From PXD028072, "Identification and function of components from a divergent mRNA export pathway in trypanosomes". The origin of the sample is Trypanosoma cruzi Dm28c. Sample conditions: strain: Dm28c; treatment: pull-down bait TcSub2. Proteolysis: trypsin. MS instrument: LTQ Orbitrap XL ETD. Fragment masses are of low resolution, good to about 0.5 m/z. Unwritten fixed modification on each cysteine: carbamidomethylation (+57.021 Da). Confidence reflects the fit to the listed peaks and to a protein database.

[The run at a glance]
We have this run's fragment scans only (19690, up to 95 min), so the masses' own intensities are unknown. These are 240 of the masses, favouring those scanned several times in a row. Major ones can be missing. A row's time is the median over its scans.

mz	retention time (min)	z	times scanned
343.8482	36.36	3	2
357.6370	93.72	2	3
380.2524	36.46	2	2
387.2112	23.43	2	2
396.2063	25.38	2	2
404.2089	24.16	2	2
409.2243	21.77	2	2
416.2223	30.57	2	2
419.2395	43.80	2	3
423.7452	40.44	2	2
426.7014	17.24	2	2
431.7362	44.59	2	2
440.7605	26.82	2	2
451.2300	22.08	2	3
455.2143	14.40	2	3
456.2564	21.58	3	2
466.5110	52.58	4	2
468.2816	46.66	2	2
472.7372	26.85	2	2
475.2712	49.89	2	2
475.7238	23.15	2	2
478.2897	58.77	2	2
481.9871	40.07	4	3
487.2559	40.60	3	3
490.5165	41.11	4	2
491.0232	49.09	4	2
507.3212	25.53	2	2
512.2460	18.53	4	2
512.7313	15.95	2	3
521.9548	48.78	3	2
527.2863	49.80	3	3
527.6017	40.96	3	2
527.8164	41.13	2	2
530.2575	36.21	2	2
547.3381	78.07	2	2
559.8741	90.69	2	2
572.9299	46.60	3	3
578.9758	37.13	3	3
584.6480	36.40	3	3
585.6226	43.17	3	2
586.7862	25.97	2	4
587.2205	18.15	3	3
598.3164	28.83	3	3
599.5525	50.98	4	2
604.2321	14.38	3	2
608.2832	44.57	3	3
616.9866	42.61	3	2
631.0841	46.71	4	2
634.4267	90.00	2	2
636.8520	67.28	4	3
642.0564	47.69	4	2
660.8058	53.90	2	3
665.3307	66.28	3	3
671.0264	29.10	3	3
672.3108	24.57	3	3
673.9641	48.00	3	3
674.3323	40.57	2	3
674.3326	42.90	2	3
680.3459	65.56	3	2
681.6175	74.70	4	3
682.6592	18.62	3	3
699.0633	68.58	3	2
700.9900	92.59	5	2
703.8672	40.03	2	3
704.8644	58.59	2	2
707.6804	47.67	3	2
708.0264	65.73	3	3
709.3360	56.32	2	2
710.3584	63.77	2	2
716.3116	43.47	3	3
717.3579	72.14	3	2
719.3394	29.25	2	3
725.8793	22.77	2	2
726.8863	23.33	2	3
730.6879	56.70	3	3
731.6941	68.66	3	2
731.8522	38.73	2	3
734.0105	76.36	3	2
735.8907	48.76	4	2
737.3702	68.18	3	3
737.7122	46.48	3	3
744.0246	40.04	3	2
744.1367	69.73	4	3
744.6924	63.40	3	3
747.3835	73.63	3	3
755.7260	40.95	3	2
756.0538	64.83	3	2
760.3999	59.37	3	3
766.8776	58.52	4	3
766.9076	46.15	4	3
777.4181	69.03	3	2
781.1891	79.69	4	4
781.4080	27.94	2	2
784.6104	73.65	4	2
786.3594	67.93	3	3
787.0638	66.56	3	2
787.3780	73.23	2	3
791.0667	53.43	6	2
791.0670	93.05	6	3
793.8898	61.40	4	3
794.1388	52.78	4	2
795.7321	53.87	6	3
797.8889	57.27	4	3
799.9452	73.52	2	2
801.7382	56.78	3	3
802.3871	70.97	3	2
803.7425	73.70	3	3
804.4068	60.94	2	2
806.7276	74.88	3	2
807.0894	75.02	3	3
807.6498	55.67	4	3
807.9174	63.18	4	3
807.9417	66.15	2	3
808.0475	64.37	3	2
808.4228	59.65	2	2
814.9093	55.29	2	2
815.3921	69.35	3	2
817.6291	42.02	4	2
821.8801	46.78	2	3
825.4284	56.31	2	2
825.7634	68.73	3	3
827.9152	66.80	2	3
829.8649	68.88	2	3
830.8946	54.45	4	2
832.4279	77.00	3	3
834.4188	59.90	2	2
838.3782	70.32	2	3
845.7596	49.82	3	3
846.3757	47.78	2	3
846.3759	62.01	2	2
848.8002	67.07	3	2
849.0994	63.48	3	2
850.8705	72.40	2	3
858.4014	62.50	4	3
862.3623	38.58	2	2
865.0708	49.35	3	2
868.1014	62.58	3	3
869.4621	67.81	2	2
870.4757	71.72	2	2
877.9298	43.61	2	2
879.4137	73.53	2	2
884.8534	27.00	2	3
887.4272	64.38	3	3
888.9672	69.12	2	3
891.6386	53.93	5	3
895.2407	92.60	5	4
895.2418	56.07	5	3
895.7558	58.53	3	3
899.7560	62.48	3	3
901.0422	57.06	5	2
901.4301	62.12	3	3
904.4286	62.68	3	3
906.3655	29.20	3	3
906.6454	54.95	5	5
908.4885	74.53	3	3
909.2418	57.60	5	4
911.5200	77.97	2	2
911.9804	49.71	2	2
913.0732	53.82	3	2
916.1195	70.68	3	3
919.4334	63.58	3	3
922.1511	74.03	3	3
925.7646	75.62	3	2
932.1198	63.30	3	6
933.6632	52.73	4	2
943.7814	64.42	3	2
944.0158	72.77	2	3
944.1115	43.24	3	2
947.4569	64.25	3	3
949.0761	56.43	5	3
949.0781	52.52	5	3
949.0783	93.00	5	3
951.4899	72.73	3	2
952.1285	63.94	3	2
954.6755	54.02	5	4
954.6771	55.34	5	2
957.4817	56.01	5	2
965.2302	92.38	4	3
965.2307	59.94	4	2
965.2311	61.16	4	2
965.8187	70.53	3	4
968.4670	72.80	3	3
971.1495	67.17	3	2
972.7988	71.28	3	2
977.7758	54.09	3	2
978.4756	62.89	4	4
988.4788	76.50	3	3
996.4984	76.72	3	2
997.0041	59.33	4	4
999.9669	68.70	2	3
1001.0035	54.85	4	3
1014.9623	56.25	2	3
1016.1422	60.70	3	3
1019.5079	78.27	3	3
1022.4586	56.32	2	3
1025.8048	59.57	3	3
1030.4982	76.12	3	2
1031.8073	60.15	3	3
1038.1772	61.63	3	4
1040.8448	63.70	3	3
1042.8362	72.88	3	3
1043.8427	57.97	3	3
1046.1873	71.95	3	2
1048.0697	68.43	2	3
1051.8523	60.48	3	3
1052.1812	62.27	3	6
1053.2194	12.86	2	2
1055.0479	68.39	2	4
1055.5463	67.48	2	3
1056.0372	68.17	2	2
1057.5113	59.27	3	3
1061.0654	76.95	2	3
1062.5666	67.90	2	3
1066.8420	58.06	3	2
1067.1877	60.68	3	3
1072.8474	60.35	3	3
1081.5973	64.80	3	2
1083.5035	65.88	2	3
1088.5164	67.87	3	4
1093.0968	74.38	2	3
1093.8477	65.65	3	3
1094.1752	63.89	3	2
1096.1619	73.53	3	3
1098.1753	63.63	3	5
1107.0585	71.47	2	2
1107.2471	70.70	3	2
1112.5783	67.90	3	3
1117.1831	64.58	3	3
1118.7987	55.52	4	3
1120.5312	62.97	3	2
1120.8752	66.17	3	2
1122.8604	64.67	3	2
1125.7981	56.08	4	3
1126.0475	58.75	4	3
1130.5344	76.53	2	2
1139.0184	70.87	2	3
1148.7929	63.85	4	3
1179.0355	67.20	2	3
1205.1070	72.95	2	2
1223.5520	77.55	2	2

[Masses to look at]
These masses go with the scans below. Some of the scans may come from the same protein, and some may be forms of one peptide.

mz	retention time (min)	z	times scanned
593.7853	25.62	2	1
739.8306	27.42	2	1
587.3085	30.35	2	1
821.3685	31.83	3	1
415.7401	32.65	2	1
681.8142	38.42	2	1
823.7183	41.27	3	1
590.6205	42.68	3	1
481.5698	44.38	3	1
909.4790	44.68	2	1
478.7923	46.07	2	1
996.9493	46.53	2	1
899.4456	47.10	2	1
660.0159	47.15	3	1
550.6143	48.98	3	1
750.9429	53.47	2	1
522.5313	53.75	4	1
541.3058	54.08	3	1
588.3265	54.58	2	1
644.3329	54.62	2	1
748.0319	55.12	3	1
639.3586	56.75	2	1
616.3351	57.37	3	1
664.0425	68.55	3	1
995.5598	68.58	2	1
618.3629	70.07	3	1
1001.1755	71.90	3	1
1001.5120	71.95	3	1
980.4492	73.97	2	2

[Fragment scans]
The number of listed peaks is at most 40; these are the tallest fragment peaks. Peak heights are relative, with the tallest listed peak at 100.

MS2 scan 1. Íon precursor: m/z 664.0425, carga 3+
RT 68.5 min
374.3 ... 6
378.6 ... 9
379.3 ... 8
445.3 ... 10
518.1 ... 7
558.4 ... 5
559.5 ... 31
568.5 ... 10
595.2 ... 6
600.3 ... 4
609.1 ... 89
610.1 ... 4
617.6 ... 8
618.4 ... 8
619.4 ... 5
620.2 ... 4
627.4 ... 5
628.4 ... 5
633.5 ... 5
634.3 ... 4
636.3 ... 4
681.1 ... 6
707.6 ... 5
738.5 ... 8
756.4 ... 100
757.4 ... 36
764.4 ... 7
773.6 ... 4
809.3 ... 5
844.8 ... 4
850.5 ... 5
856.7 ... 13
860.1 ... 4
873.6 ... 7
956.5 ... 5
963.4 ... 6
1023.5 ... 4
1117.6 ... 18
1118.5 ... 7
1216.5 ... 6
Candidate sequences: {"LFANIYQIATVPTIAAAGR": 0.90}
Identified fragments:
m/z 374.3: y4
m/z 378.6: y8 2+
m/z 445.3: y5
m/z 518.1: b9 2+
m/z 558.4: y6
m/z 559.5: b5 or b10-H2O 2+
m/z 568.5: b10 2+
m/z 609.1: b11-H2O 2+
m/z 738.5: y8-H2O
m/z 756.4: y8
m/z 757.4: y8 13C
m/z 850.5: b7
m/z 856.7: y17-H2O 2+
m/z 956.5: y10
m/z 963.4: b8
m/z 1117.6: b10-H2O
m/z 1118.5: b10-H2O 13C

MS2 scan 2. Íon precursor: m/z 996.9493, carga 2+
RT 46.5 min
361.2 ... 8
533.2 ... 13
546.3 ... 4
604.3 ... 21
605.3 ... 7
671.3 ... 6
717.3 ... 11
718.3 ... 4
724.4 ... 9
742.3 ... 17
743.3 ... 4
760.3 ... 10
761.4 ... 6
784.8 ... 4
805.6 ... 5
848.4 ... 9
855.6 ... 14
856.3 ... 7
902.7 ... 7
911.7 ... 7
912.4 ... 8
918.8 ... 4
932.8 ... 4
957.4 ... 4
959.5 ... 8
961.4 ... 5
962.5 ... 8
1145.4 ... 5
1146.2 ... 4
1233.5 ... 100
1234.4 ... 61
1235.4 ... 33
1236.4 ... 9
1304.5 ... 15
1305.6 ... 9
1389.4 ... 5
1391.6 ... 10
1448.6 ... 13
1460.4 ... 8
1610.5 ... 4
Candidate sequences: {"AVLTCGSAPCQMIAGDGER": 0.99}
Identified fragments:
m/z 361.2: y3
m/z 533.2: y5
m/z 604.3: y6
m/z 605.3: y6 13C
m/z 671.3: b7-H2O
m/z 717.3: y7
m/z 718.3: y7 13C
m/z 742.3: b8-H2O
m/z 760.3: b8
m/z 761.4: b8 13C
m/z 848.4: y8
m/z 855.6: y16 2+
m/z 912.4: y17 2+
m/z 959.5: y9-NH3
m/z 961.4: y18 2+
m/z 1145.4: b11
m/z 1233.5: y11
m/z 1234.4: y11 13C
m/z 1304.5: y12
m/z 1305.6: y12 13C
m/z 1391.6: y13
m/z 1448.6: y14

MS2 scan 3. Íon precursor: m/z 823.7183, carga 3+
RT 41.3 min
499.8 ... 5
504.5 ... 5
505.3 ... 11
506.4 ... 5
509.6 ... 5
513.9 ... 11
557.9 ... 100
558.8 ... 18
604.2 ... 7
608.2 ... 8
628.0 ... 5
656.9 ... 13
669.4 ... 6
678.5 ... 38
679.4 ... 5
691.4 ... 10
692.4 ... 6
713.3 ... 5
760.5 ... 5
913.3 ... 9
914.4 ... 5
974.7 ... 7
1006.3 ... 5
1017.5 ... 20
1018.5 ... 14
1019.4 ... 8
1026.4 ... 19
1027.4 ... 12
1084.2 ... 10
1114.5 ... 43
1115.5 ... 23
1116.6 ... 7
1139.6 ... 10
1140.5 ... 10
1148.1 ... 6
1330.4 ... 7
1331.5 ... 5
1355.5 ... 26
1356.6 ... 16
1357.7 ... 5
Candidate sequences: {"SSAGHGGSGSAGILDTPPNDSVAMQR": 0.90}
Identified fragments:
m/z 505.3: y4
m/z 513.9: b13 2+
m/z 557.9: y10 2+
m/z 604.2: y5
m/z 608.2: y11 2+
m/z 628.0: b15 2+
m/z 669.4: b16-H2O 2+
m/z 678.5: b16 2+
m/z 691.4: y6
m/z 692.4: y6 13C
m/z 713.3: y13-H2O 2+
m/z 913.3: b12
m/z 914.4: b12 13C
m/z 1017.5: y9
m/z 1026.4: b13
m/z 1027.4: b13 13C
m/z 1084.2: y22 2+ or b24 2+
m/z 1114.5: y10
m/z 1115.5: y10 13C
m/z 1139.6: b14
m/z 1330.4: y12
m/z 1331.5: y12 13C
m/z 1355.5: b16
m/z 1356.6: b16 13C

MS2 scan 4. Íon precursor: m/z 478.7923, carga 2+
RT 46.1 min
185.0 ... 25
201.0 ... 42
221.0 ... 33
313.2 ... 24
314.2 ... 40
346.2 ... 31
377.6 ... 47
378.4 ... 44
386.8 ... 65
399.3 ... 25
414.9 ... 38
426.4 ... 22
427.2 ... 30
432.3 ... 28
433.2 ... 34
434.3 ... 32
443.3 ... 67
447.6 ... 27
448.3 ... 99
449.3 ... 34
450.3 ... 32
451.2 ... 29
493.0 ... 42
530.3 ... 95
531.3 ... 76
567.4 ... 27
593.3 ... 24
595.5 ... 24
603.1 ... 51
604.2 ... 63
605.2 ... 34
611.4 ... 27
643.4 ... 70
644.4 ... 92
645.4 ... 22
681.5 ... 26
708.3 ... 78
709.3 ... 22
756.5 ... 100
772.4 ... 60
Candidate sequences: {"AELLALAQK": 0.85}
Identified fragments:
m/z 201.0: b2
m/z 314.2: b3
m/z 346.2: y3
m/z 399.3: a4
m/z 427.2: b4
m/z 443.3: y8 2+
m/z 530.3: y5
m/z 593.3: b6-H2O
m/z 611.4: b6
m/z 643.4: y6
m/z 756.5: y7

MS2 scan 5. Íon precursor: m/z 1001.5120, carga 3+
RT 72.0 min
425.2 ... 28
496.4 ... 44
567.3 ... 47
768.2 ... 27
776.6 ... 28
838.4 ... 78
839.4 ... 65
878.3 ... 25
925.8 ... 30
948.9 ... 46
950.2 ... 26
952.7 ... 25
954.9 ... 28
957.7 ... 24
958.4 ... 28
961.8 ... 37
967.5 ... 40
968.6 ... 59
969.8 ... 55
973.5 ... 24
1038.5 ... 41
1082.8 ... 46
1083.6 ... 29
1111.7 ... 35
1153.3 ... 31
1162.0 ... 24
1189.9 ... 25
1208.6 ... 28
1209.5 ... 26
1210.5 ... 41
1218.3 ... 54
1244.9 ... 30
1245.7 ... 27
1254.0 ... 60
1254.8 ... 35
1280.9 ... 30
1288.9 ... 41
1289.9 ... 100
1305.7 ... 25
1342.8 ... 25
Candidate sequences: {"LEQLHDTLIAAAETSAEGLAEGTLAASYR via the M+1 peak": 0.90}
Identified fragments:
m/z 425.2: y3
m/z 496.4: y4
m/z 567.3: y5
m/z 838.4: y8
m/z 967.5: y9
m/z 973.5: b19-H2O 2+
m/z 1038.5: y10
m/z 1082.8: b21 2+ or y22 2+
m/z 1162.0: b23 2+
m/z 1208.6: y12
m/z 1209.5: y12 13C
m/z 1218.3: b24 2+
m/z 1254.0: b25 2+

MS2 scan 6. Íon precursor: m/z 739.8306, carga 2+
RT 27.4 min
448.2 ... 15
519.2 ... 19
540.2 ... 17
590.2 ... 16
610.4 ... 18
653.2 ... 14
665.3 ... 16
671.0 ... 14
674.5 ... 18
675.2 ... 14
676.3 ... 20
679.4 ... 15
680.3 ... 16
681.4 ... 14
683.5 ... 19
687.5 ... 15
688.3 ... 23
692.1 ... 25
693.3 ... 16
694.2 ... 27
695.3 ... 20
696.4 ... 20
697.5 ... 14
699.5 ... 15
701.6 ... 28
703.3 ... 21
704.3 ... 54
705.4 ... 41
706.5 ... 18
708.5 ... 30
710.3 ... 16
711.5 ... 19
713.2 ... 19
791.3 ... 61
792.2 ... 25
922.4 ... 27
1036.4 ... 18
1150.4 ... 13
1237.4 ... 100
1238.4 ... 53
Candidate sequences: {"IQSNNMSNAADDAK": 0.99}
Identified fragments:
m/z 448.2: y4
m/z 519.2: y5
m/z 540.2: b5-NH3
m/z 590.2: y6
m/z 683.5: y13 2+
m/z 688.3: b6
m/z 704.3: y7
m/z 791.3: y8
m/z 792.2: y8 13C
m/z 922.4: y9
m/z 1036.4: y10
m/z 1150.4: y11
m/z 1237.4: y12
m/z 1238.4: y12 13C

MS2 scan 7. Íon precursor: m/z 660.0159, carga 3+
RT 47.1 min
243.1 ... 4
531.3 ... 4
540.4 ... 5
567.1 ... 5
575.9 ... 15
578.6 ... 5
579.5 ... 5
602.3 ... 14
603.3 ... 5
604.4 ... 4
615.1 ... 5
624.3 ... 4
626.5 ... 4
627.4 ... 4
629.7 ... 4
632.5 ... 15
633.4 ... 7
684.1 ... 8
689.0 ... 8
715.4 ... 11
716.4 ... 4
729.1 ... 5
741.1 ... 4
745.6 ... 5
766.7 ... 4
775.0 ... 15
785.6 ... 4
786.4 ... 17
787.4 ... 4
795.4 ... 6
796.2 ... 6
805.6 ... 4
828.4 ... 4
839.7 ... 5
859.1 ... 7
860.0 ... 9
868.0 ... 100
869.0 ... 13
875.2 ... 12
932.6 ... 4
Candidate sequences: {"NDAEPRPVEAALLNVQNK": 0.99}
Identified fragments:
m/z 243.1: y2-H2O
m/z 540.4: b10 2+
m/z 575.9: b11 2+
m/z 602.3: y5
m/z 603.3: y5 13C
m/z 632.5: b12 2+
m/z 689.0: b13 2+
m/z 715.4: y6
m/z 716.4: y6 13C
m/z 775.0: y14 2+
m/z 786.4: b15-H2O 2+
m/z 795.4: b15 2+
m/z 828.4: y7
m/z 839.7: y15 2+
m/z 875.2: y16 2+
m/z 932.6: y17 2+

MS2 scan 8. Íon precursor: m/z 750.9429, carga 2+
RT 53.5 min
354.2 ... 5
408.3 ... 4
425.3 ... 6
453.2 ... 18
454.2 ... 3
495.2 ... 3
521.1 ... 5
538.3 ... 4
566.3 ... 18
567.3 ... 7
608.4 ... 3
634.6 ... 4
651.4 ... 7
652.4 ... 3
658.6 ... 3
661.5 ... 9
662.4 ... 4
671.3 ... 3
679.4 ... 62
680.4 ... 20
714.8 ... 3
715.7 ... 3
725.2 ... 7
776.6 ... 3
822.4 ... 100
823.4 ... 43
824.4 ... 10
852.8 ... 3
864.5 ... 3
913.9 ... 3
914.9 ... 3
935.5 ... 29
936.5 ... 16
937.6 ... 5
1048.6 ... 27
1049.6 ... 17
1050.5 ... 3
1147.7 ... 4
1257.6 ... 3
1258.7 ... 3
Candidate sequences: {"AGGPAVILPPPSSLPK": 0.50, "AGGPAVLLPPPSSLPK": 0.50}
I/L variants: identical fragment masses.
Identified fragments (top candidate):
m/z 354.2: b5
m/z 425.3: a6
m/z 453.2: b6
m/z 454.2: b6 13C
m/z 538.3: a7
m/z 566.3: b7
m/z 567.3: b7 13C
m/z 651.4: a8
m/z 658.6: y13 2+
m/z 661.5: b8-H2O
m/z 662.4: b8-H2O 13C
m/z 679.4: b8
m/z 680.4: b8 13C
m/z 822.4: y8
m/z 823.4: y8 13C
m/z 935.5: y9
m/z 936.5: y9 13C
m/z 1048.6: y10
m/z 1049.6: y10 13C
m/z 1147.7: y11
m/z 1257.6: b14
m/z 1258.7: b14 13C

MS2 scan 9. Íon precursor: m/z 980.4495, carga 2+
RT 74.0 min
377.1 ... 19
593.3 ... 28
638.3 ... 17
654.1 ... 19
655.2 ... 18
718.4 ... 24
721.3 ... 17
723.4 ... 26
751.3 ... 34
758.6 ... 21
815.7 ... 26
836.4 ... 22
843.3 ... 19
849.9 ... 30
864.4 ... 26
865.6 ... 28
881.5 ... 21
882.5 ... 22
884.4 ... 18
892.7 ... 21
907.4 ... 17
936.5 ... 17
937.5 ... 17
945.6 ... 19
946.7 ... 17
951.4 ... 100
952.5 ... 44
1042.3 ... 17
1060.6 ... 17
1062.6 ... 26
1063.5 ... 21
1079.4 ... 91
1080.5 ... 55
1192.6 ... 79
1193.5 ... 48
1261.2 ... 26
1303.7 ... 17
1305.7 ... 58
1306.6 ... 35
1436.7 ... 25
Candidate sequences: {"NDFFMLLQDDQGDVFR": 0.99}
Identified fragments:
m/z 377.1: b3
m/z 593.3: y5
m/z 638.3: b5-NH3
m/z 655.2: b5
m/z 721.3: y6
m/z 751.3: b6-NH3
m/z 836.4: y7
m/z 864.4: b7-NH3
m/z 881.5: b7
m/z 951.4: y8
m/z 952.5: y8 13C
m/z 1079.4: y9
m/z 1080.5: y9 13C
m/z 1192.6: y10
m/z 1193.5: y10 13C
m/z 1305.7: y11
m/z 1306.6: y11 13C
m/z 1436.7: y12

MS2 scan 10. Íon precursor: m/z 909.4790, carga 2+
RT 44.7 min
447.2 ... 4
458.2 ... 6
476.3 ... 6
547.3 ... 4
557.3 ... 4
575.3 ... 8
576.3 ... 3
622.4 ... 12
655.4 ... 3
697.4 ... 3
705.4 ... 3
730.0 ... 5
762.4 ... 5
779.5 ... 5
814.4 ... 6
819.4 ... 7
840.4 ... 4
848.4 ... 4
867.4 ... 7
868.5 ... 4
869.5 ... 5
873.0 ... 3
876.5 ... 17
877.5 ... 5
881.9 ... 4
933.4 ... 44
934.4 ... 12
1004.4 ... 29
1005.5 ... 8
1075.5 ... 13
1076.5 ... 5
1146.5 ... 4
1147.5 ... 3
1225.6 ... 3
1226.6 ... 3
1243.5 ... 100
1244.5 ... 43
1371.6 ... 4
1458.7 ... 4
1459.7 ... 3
Candidate sequences: {"FLVSQPAAAGGGGGTASTLR": 0.99}
Identified fragments:
m/z 447.2: b4
m/z 476.3: y4
m/z 557.3: b5-H2O
m/z 575.3: b5
m/z 576.3: b5 13C
m/z 622.4: y15 2+
m/z 655.4: b6-NH3
m/z 705.4: y7
m/z 730.0: y17 2+
m/z 762.4: y8
m/z 779.5: y18 2+
m/z 814.4: b8
m/z 819.4: y9
m/z 867.4: b9-H2O
m/z 876.5: y10
m/z 877.5: y10 13C
m/z 933.4: y11
m/z 934.4: y11 13C
m/z 1004.4: y12
m/z 1005.5: y12 13C
m/z 1075.5: y13
m/z 1076.5: y13 13C
m/z 1146.5: y14
m/z 1147.5: y14 13C
m/z 1225.6: y15-H2O
m/z 1243.5: y15
m/z 1244.5: y15 13C
m/z 1371.6: y16
m/z 1458.7: y17
m/z 1459.7: y17 13C

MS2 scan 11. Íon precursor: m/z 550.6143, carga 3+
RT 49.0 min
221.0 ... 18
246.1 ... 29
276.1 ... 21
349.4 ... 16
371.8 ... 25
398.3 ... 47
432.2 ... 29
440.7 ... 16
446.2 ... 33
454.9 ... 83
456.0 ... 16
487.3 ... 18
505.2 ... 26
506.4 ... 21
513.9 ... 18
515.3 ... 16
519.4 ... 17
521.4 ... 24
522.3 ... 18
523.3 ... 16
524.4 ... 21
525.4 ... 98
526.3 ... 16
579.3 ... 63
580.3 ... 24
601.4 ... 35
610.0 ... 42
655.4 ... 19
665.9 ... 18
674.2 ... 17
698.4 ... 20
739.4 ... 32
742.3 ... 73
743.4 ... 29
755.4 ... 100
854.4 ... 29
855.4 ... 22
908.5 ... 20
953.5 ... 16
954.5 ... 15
Candidate sequences: {"TDRLDPPLYFQER": 0.99}
Identified fragments:
m/z 371.8: y5 2+
m/z 398.3: b7 2+
m/z 432.2: y3
m/z 454.9: b8 2+
m/z 525.4: y8 2+
m/z 579.3: y4
m/z 580.3: y4 13C
m/z 601.4: b5
m/z 610.0: b10 2+
m/z 674.2: b11 2+
m/z 698.4: b6
m/z 742.3: y5
m/z 743.4: y5 13C
m/z 908.5: b8

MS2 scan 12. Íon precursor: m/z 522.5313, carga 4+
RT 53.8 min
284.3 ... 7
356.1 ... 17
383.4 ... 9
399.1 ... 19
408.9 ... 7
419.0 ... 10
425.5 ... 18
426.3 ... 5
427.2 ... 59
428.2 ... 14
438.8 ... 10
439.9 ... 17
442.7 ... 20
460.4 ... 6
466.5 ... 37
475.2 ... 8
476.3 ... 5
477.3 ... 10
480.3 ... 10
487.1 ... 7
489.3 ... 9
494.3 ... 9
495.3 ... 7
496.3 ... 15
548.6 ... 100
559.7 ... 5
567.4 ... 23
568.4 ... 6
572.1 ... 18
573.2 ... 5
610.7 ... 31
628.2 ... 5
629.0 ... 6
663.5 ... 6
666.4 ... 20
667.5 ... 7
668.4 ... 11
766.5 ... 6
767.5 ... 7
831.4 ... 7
Candidate sequences: {"EEDAVFAAHLQPLVAAHIR": 0.99}
Identified fragments:
m/z 284.3: y5 2+
m/z 356.1: b3-H2O
m/z 419.0: y11 3+
m/z 425.5: y3
m/z 426.3: y3 13C
m/z 427.2: b4-H2O
m/z 428.2: b4-H2O 13C
m/z 438.8: y8 2+
m/z 442.7: y12 3+
m/z 466.5: y13 3+
m/z 496.3: y4
m/z 548.6: y15 3+
m/z 559.7: y10 2+
m/z 567.4: y5
m/z 568.4: y5 13C
m/z 572.1: y16 3+
m/z 610.7: y17 3+
m/z 628.2: y11 2+
m/z 663.5: y12 2+
m/z 666.4: y6
m/z 667.5: y6 13C

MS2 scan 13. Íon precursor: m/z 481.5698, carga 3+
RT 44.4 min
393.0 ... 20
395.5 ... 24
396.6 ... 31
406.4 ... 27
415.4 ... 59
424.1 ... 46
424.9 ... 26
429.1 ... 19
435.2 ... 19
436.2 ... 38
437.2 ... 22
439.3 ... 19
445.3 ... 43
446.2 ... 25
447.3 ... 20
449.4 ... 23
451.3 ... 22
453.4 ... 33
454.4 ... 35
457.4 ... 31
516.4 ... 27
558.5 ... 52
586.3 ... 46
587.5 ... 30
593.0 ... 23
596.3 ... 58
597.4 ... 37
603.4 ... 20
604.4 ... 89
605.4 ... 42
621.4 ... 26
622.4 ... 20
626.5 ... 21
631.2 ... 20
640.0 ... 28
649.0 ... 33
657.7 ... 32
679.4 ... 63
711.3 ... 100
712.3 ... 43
Candidate sequences: no peptide assigned

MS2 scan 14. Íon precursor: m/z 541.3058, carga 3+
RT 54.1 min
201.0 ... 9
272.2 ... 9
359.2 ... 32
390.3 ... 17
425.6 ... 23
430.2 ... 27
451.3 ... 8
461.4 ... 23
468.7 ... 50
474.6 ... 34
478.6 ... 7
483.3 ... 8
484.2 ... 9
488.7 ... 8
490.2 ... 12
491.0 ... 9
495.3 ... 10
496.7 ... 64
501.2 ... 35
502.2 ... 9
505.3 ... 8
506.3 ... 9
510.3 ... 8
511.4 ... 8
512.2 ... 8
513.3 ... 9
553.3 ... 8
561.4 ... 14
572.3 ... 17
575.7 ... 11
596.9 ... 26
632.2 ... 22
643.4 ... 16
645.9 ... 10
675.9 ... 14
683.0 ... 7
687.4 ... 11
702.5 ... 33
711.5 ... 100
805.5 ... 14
Candidate sequences: {"TVPQAAAAAVVAAAASPR": 0.90}
Identified fragments:
m/z 201.0: b2
m/z 272.2: y2
m/z 359.2: y3
m/z 430.2: y4
m/z 484.2: y5-NH3
m/z 490.2: b11 2+
m/z 501.2: y5
m/z 502.2: y5 13C
m/z 561.4: b13 2+
m/z 572.3: y6
m/z 596.9: b14 2+
m/z 632.2: b15 2+
m/z 643.4: y7
m/z 675.9: b16 2+
m/z 702.5: y16-H2O 2+
m/z 711.5: y16 2+

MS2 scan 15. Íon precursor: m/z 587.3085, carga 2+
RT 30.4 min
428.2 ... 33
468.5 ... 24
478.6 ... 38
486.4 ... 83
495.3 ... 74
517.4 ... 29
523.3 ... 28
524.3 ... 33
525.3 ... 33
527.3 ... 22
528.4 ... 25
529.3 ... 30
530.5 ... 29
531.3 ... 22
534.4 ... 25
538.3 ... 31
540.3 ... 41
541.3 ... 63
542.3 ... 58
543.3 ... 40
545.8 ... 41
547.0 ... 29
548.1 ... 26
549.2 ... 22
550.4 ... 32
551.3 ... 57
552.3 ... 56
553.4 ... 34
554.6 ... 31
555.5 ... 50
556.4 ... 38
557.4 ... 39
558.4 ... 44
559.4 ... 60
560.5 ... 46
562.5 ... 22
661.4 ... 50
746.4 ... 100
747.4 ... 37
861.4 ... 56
Candidate sequences: {"LAQDPTSSNLK": 0.85}
Identified fragments:
m/z 428.2: b4
m/z 495.3: y9 2+
m/z 746.4: y7
m/z 747.4: y7 13C
m/z 861.4: y8

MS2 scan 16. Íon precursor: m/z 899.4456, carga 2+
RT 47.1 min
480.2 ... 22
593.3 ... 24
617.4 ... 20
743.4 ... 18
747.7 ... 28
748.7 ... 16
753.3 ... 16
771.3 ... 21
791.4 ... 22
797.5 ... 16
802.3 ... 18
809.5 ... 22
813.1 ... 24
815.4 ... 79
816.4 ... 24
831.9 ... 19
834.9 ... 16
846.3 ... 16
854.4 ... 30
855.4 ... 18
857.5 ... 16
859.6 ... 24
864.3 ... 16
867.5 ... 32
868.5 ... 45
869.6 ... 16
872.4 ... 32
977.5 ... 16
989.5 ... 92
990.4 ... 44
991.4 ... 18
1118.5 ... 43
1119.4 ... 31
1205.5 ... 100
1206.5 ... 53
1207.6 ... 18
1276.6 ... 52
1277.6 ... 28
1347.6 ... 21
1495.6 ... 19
Candidate sequences: {"GFVFAASESSPTHGLYK": 0.99}
Identified fragments:
m/z 480.2: y4
m/z 593.3: b6
m/z 617.4: y5
m/z 747.7: y14 2+
m/z 791.4: b8-H2O
m/z 797.5: y15 2+ or y7-H2O
m/z 809.5: b8
m/z 815.4: y7
m/z 816.4: y7 13C
m/z 989.5: y9
m/z 990.4: y9 13C
m/z 1118.5: y10
m/z 1119.4: y10 13C
m/z 1205.5: y11
m/z 1206.5: y11 13C
m/z 1276.6: y12
m/z 1277.6: y12 13C
m/z 1347.6: y13

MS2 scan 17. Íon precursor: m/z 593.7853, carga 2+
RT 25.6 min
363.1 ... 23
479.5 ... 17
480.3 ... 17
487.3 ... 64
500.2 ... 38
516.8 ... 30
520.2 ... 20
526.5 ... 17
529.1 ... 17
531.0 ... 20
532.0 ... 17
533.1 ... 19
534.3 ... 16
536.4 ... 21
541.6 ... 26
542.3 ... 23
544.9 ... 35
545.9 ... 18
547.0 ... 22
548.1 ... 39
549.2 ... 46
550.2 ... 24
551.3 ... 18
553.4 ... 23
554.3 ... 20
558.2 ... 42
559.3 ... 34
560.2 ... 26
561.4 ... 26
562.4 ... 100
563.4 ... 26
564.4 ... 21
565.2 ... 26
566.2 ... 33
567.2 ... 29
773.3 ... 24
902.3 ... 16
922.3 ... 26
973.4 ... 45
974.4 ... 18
Candidate sequences: {"NVAECIHSTR": 0.99}
Identified fragments:
m/z 363.1: y3
m/z 487.3: y8 2+
m/z 500.2: y4
m/z 773.3: y6
m/z 902.3: y7
m/z 973.4: y8
m/z 974.4: y8 13C

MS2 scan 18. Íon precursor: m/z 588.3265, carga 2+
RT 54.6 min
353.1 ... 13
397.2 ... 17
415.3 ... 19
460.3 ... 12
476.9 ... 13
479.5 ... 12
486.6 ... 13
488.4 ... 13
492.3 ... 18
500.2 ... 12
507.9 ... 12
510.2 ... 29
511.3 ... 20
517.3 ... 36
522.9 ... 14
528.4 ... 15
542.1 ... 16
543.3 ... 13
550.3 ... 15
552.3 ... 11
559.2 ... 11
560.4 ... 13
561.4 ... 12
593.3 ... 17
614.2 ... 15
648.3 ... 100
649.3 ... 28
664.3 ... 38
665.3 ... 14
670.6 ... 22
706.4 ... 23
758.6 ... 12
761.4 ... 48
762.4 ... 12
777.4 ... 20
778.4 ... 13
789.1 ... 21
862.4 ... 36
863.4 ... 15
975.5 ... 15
Candidate sequences: {"ISLTIMDVQR": 0.99}
Identified fragments:
m/z 397.2: b4-H2O
m/z 415.3: b4
m/z 488.4: y8 2+
m/z 517.3: y4
m/z 528.4: b5
m/z 648.3: y5
m/z 649.3: y5 13C
m/z 761.4: y6
m/z 762.4: y6 13C
m/z 862.4: y7
m/z 863.4: y7 13C
m/z 975.5: y8

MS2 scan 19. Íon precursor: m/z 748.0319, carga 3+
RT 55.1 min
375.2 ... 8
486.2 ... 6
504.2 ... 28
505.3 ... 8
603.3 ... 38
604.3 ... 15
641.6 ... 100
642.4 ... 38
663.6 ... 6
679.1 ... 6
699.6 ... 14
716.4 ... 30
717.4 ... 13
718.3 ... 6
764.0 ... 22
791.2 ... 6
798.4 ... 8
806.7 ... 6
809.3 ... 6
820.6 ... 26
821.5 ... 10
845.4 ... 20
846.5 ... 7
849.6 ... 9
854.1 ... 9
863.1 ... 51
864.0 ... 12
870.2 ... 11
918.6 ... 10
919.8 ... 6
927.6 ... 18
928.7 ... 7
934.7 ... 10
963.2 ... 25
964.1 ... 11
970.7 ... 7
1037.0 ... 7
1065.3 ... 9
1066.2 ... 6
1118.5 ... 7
Candidate sequences: {"LGFAEPLHQMSDAELVEAER": 0.99}
Identified fragments:
m/z 375.2: y3
m/z 486.2: y4-H2O
m/z 504.2: y4
m/z 505.3: y4 13C
m/z 603.3: y5
m/z 604.3: y5 13C
m/z 699.6: b13 2+
m/z 716.4: y6
m/z 717.4: y6 13C
m/z 764.0: b14 2+
m/z 820.6: b15 2+
m/z 845.4: y7
m/z 846.5: y7 13C
m/z 854.1: y15-H2O 2+
m/z 863.1: y15 2+
m/z 870.2: b16 2+
m/z 918.6: y16-H2O 2+
m/z 927.6: y16 2+
m/z 934.7: b17 2+
m/z 963.2: y17 2+
m/z 1065.3: y19 2+
m/z 1118.5: y10

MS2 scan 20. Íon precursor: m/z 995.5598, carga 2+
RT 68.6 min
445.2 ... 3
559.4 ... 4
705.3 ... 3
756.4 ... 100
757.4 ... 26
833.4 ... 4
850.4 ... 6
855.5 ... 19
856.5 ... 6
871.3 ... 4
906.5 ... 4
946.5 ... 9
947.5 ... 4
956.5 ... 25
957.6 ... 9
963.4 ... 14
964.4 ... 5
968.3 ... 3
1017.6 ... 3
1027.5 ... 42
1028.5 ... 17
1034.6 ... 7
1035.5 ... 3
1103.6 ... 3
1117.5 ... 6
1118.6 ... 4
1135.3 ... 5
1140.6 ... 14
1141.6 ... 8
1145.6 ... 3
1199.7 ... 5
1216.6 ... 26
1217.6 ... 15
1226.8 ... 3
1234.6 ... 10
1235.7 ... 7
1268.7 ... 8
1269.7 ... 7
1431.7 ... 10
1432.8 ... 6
The same neutral mass as scan 1, in a different charge state and at about the same time. The peaks in common include scan 1's b7, b8, y5, y8 and y10.
Candidate sequences: {"LFANIYQIATVPTIAAAGR": 0.99}
Identified fragments:
m/z 445.2: y5
m/z 559.4: b5
m/z 705.3: b6-NH3
m/z 756.4: y8
m/z 757.4: y8 13C
m/z 833.4: b7-NH3
m/z 850.4: b7
m/z 855.5: y9
m/z 856.5: y9 13C
m/z 946.5: b8-NH3
m/z 947.5: b8-NH3 13C
m/z 956.5: y10
m/z 957.6: y10 13C
m/z 963.4: b8
m/z 964.4: b8 13C
m/z 1017.6: b9-NH3
m/z 1027.5: y11
m/z 1028.5: y11 13C
m/z 1034.6: b9
m/z 1035.5: b9 13C
m/z 1117.5: b10-H2O
m/z 1140.6: y12
m/z 1141.6: y12 13C
m/z 1216.6: b11-H2O
m/z 1234.6: b11
m/z 1235.7: b11 13C
m/z 1268.7: y13
m/z 1269.7: y13 13C
m/z 1431.7: y14

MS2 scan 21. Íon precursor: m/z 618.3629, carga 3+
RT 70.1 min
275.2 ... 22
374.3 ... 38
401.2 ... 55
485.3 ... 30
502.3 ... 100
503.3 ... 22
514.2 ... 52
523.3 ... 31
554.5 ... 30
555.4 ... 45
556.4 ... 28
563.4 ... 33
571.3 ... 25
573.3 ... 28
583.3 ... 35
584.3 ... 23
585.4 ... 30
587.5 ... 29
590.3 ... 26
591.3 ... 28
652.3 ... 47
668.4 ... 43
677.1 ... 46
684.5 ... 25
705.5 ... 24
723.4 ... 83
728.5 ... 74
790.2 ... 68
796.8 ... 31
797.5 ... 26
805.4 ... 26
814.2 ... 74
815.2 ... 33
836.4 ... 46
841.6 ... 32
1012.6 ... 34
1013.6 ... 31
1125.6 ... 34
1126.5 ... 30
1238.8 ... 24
Candidate sequences: {"IIDAAALESQLLLQVQK": 0.99}
Identified fragments:
m/z 275.2: y2
m/z 374.3: y3
m/z 485.3: y8 2+ or y4-NH3
m/z 502.3: y4
m/z 503.3: y4 13C
m/z 554.5: b11-H2O 2+
m/z 555.4: b6
m/z 563.4: b11 2+
m/z 668.4: b7
m/z 728.5: y6
m/z 790.2: b15 2+
m/z 797.5: b8
m/z 805.4: y15-NH3 2+ or y15-H2O 2+
m/z 814.2: y15 2+
m/z 841.6: y7
m/z 1012.6: b10
m/z 1125.6: b11
m/z 1126.5: b11 13C
m/z 1238.8: b12

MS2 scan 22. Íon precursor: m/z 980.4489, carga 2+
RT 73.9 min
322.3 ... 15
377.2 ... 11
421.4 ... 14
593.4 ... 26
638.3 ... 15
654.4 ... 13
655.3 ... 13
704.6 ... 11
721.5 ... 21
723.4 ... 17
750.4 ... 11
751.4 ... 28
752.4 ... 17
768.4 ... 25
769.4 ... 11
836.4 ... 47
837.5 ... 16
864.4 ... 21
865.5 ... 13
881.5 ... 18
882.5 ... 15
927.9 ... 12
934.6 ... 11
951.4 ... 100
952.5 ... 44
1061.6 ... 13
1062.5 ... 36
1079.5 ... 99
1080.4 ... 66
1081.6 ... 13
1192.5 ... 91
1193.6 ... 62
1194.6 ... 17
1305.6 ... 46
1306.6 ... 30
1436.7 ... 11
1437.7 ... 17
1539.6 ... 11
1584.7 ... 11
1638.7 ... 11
Same precursor as scan 9 and at about the same time. Recurring here: scan 9's y5, y6, y7, y8, y9, y10, y11 and y12.
Candidate sequences: {"NDFFMLLQDDQGDVFR": 0.99}
Identified fragments:
m/z 322.3: y2
m/z 377.2: b3
m/z 421.4: y3
m/z 593.4: y5
m/z 638.3: b5-NH3
m/z 655.3: b5
m/z 721.5: y6
m/z 750.4: b6-H2O
m/z 751.4: b6-NH3
m/z 752.4: b6-NH3 13C
m/z 768.4: b6
m/z 769.4: b6 13C
m/z 836.4: y7
m/z 837.5: y7 13C
m/z 864.4: b7-NH3
m/z 865.5: b7-NH3 13C
m/z 881.5: b7
m/z 951.4: y8
m/z 952.5: y8 13C
m/z 1061.6: y9-H2O
m/z 1062.5: y9-NH3
m/z 1079.5: y9
m/z 1080.4: y9 13C
m/z 1192.5: y10
m/z 1193.6: y10 13C
m/z 1305.6: y11
m/z 1306.6: y11 13C
m/z 1436.7: y12
m/z 1539.6: b13
m/z 1638.7: b14

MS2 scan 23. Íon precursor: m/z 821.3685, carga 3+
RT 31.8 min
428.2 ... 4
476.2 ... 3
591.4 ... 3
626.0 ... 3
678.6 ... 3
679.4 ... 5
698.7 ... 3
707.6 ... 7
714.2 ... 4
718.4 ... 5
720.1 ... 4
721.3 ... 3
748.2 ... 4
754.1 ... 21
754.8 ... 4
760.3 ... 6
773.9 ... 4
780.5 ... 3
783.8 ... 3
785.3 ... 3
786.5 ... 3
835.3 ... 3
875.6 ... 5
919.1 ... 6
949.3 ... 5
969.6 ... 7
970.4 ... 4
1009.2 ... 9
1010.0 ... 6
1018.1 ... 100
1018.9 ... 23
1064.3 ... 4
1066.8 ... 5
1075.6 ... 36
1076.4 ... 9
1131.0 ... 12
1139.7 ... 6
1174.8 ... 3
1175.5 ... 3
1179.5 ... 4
Candidate sequences: {"LAQDPTSSNLKQDDNDEDEATR": 0.99}
Identified fragments:
m/z 428.2: b4
m/z 476.2: y4
m/z 591.4: y5
m/z 718.4: y12 2+
m/z 720.1: y6
m/z 754.1: y20-H2O 3+
m/z 835.3: y7
m/z 875.6: y15 2+
m/z 919.1: y16 2+
m/z 949.3: y8
m/z 969.6: y17 2+
m/z 1018.1: y18 2+
m/z 1064.3: y9
m/z 1075.6: y19 2+
m/z 1179.5: y10

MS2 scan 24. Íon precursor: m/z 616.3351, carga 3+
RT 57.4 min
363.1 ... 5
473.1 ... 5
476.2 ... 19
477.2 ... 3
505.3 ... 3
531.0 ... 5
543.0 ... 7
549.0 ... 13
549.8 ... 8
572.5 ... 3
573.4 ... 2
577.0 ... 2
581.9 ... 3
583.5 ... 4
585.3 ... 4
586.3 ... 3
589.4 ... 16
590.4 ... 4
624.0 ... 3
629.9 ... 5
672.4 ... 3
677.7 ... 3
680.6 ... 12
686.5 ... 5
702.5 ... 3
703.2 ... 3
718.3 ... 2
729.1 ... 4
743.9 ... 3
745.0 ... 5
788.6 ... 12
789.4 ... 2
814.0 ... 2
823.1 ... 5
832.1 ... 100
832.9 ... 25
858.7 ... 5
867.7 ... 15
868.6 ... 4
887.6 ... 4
Candidate sequences: {"LASSELWDDKLLLSTR": 0.99}
Identified fragments:
m/z 363.1: y3
m/z 476.2: y4
m/z 477.2: y4 13C
m/z 531.0: y9 2+
m/z 549.0: y14-H2O 3+
m/z 589.4: y5
m/z 590.4: y5 13C
m/z 624.0: y10 2+
m/z 629.9: b11 2+
m/z 680.6: y11 2+
m/z 702.5: y6
m/z 745.0: y12 2+
m/z 788.6: y13 2+
m/z 832.1: y14 2+
m/z 867.7: y15 2+

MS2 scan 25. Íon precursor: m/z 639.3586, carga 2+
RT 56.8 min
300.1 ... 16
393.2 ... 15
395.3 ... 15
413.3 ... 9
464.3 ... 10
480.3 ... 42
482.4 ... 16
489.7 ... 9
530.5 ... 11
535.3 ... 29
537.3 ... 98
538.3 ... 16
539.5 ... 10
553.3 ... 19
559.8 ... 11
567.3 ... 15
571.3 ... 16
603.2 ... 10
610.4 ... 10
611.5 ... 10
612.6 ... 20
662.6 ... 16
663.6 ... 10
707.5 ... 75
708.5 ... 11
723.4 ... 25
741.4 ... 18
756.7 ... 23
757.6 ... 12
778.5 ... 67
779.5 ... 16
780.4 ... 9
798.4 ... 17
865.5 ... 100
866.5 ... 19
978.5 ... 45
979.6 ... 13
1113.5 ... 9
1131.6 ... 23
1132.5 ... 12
Candidate sequences: {"EAVLSAAVGSFVK": 0.99}
Identified fragments:
m/z 300.1: b3
m/z 393.2: y3
m/z 395.3: b4-H2O
m/z 413.3: b4
m/z 480.3: y4
m/z 482.4: b5-H2O
m/z 537.3: y5
m/z 538.3: y5 13C
m/z 553.3: b6-H2O
m/z 571.3: b6
m/z 707.5: y7
m/z 708.5: y7 13C
m/z 723.4: b8-H2O
m/z 741.4: b8
m/z 778.5: y8
m/z 779.5: y8 13C
m/z 798.4: b9
m/z 865.5: y9
m/z 866.5: y9 13C
m/z 978.5: y10
m/z 979.6: y10 13C
m/z 1131.6: b12
m/z 1132.5: b12 13C

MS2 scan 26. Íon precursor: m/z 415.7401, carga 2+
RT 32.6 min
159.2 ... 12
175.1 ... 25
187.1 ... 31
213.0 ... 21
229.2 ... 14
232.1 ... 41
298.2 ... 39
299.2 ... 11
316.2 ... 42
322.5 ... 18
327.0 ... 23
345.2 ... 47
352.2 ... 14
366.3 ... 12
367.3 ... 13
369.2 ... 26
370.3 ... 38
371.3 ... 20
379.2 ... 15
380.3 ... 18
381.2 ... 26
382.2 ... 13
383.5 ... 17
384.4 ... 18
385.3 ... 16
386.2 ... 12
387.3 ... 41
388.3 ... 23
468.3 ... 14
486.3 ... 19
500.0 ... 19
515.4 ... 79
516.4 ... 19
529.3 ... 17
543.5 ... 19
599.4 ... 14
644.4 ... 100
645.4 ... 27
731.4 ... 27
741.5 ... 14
Candidate sequences: {"VSEVALGR": 0.99}
Identified fragments:
m/z 159.2: a2
m/z 175.1: y1
m/z 187.1: b2
m/z 232.1: y2
m/z 298.2: b3-H2O
m/z 316.2: b3
m/z 345.2: y3
m/z 366.3: y7 2+
m/z 468.3: b5-H2O
m/z 486.3: b5
m/z 515.4: y5
m/z 516.4: y5 13C
m/z 599.4: b6
m/z 644.4: y6
m/z 645.4: y6 13C
m/z 731.4: y7

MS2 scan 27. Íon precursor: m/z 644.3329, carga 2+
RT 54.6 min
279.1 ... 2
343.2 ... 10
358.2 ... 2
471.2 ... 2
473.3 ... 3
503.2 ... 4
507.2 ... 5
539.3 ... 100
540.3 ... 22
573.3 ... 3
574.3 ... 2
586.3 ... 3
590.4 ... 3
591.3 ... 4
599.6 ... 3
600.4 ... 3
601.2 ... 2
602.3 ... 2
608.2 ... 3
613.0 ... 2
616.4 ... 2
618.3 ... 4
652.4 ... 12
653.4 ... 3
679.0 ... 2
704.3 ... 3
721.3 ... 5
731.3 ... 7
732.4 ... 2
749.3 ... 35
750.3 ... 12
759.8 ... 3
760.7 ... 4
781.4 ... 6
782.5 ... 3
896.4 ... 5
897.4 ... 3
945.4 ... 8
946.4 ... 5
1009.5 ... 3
Candidate sequences: {"YDLDEIPVPAR": 0.99}
Identified fragments:
m/z 279.1: b2
m/z 343.2: y3
m/z 507.2: b4
m/z 539.3: y5
m/z 540.3: y5 13C
m/z 608.2: a5
m/z 618.3: b5-H2O
m/z 652.4: y6
m/z 653.4: y6 13C
m/z 731.3: b6-H2O
m/z 732.4: b6-H2O 13C
m/z 749.3: b6
m/z 750.3: b6 13C
m/z 781.4: y7
m/z 782.5: y7 13C
m/z 896.4: y8
m/z 897.4: y8 13C
m/z 945.4: b8
m/z 946.4: b8 13C
m/z 1009.5: y9

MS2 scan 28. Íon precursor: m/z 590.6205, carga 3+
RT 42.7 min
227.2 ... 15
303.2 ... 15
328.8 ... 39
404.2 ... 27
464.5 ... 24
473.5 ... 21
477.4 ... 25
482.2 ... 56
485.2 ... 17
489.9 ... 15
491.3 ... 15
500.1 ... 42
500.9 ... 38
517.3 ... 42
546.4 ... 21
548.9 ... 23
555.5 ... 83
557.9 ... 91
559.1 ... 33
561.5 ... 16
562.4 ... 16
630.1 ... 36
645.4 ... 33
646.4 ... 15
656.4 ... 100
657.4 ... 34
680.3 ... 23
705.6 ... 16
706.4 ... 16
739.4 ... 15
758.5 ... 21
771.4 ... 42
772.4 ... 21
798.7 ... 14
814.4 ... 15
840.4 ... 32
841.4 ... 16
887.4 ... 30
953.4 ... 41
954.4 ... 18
Candidate sequences: {"VHDYDPSGGADPSLALR": 0.98}
Identified fragments:
m/z 328.8: y6 2+
m/z 464.5: b9 2+
m/z 491.3: b10-H2O 2+
m/z 500.1: b10 2+
m/z 548.9: b11-H2O 2+
m/z 557.9: b11 2+
m/z 630.1: b5
m/z 656.4: y6
m/z 657.4: y6 13C
m/z 758.5: y15-H2O 2+
m/z 771.4: y7
m/z 772.4: y7 13C
m/z 798.7: b16 2+
m/z 814.4: b7

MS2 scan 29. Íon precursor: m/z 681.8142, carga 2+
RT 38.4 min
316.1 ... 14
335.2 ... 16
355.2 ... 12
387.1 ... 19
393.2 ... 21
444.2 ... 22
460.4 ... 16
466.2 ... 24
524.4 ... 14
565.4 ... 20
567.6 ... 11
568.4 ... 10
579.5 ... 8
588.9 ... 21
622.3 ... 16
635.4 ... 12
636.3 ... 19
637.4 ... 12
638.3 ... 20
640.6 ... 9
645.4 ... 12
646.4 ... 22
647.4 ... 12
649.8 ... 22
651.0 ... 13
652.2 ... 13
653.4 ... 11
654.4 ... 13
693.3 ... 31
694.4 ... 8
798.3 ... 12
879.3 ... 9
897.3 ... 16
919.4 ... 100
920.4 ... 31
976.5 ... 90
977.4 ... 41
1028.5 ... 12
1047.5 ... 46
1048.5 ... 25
Candidate sequences: {"DAEAGPEGAVMSTK": 0.99}
Identified fragments:
m/z 316.1: b3
m/z 335.2: y3
m/z 387.1: b4
m/z 444.2: b5
m/z 460.4: y9 2+
m/z 466.2: y4
m/z 524.4: y11 2+
m/z 565.4: y5
m/z 588.9: y12 2+
m/z 636.3: y6
m/z 693.3: y7
m/z 694.4: y7 13C
m/z 798.3: b9
m/z 879.3: b10-H2O
m/z 897.3: b10
m/z 919.4: y9
m/z 920.4: y9 13C
m/z 976.5: y10
m/z 977.4: y10 13C
m/z 1028.5: b11
m/z 1047.5: y11
m/z 1048.5: y11 13C

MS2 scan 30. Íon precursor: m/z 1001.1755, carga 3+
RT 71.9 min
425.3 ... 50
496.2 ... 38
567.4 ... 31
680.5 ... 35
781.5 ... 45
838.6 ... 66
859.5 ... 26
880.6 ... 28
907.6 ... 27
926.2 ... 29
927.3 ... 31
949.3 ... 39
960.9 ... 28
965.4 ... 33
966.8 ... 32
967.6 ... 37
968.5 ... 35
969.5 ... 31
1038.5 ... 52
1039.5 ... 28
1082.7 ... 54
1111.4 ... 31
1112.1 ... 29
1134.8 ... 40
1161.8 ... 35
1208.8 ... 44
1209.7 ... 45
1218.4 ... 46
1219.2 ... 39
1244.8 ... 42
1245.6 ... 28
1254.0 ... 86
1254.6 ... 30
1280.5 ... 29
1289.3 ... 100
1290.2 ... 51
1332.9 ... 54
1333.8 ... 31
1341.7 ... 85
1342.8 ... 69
Candidate sequences: {"LEQLHDTLIAAAETSAEGLAEGTLAASYR": 0.90}
Identified fragments:
m/z 425.3: y3
m/z 496.2: y4
m/z 567.4: y5
m/z 680.5: y6
m/z 781.5: y7
m/z 838.6: y8
m/z 926.2: b18 2+
m/z 967.6: y9
m/z 1038.5: y10
m/z 1039.5: y10 13C
m/z 1082.7: b21 2+
m/z 1111.4: b22 2+
m/z 1134.8: b10
m/z 1161.8: b23 2+
m/z 1208.8: y12
m/z 1218.4: b24 2+
m/z 1254.0: b25 2+
m/z 1289.3: b26 2+
m/z 1332.9: b27 2+

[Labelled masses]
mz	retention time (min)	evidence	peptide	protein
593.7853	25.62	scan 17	NVAECIHSTR	Uncharacterized protein (V5BBG5)
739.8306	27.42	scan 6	IQSNNMSNAADDAK	Uncharacterized protein (V5BBG5)
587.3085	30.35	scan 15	LAQDPTSSNLK	Uncharacterized protein (V5BBG5)
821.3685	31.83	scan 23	LAQDPTSSNLKQDDNDEDEATR	Uncharacterized protein (V5BBG5)
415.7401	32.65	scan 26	VSEVALGR	Uncharacterized protein (V5BBG5)
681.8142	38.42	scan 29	DAEAGPEGAVMSTK	Uncharacterized protein (V5BBG5)
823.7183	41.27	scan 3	SSAGHGGSGSAGILDTPPNDSVAMQR	Uncharacterized protein (V5BBG5)
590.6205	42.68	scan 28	VHDYDPSGGADPSLALR	Uncharacterized protein (V5BBG5)
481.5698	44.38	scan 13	no label	-
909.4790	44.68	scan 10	FLVSQPAAAGGGGGTASTLR	Uncharacterized protein (V5BBG5)
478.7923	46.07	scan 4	AELLALAQK	4E-interacting protein (A0A2V2XMK2)
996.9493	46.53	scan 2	AVLTCGSAPCQMIAGDGER	Uncharacterized protein (V5BBG5)
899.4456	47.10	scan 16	GFVFAASESSPTHGLYK	Uncharacterized protein (V5BBG5)
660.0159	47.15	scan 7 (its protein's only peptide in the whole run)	NDAEPRPVEAALLNVQNK	Glycerol kinase (V5DIT1) (rests on one peptide)
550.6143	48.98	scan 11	TDRLDPPLYFQER	Uncharacterized protein (V5BBG5)
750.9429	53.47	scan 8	AGGPAVILPPPSSLPK (I or L uncertain)	Uncharacterized protein (V5BBG5)
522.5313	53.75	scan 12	EEDAVFAAHLQPLVAAHIR	Uncharacterized protein (V5BBG5)
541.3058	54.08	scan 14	TVPQAAAAAVVAAAASPR	Uncharacterized protein (V5BBG5)
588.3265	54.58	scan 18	ISLTIMDVQR	Uncharacterized protein (V5BBG5)
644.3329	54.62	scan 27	YDLDEIPVPAR	Uncharacterized protein (V5BBG5)
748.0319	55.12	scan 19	LGFAEPLHQMSDAELVEAER	Uncharacterized protein (V5BBG5)
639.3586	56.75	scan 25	EAVLSAAVGSFVK	Uncharacterized protein (V5BBG5)
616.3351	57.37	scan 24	LASSELWDDKLLLSTR	Uncharacterized protein (V5BBG5)
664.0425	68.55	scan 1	LFANIYQIATVPTIAAAGR	Uncharacterized protein (V5BBG5)
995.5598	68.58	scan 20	LFANIYQIATVPTIAAAGR	Uncharacterized protein (V5BBG5)
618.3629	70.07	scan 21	IIDAAALESQLLLQVQK	4E-interacting protein (A0A2V2XMK2)
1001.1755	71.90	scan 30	LEQLHDTLIAAAETSAEGLAEGTLAASYR	Uncharacterized protein (V5BBG5)
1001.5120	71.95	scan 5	LEQLHDTLIAAAETSAEGLAEGTLAASYR via the M+1 peak	Uncharacterized protein (V5BBG5)
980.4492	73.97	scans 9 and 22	NDFFMLLQDDQGDVFR	Uncharacterized protein (V5BBG5)

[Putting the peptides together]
- Scans 1, 2, 3, 5, 6, 8, 9, 10, 11, 12, 14, 15, 16, 17, 18, 19, 20, 22, 23, 24, 25, 26, 27, 28, 29 and 30: 23 peptides of Uncharacterized protein (TCDM_08797, V5BBG5). These scans cover residues 5-22, 76-130, 145-177, 194-201, 270-283, 501-526, 576-592, 676-691, 830-845, 1086-1104, 1255-1268, 1314-1339, 1377-1425, 1591-1610, 1635-1651 and 1671-1689 of its 1791 residues.
- Scans 4 and 21: 2 peptides of 4E-interacting protein (C3747_1g170, A0A2V2XMK2). These scans cover residues 10-18 and 366-382 of its 575 residues.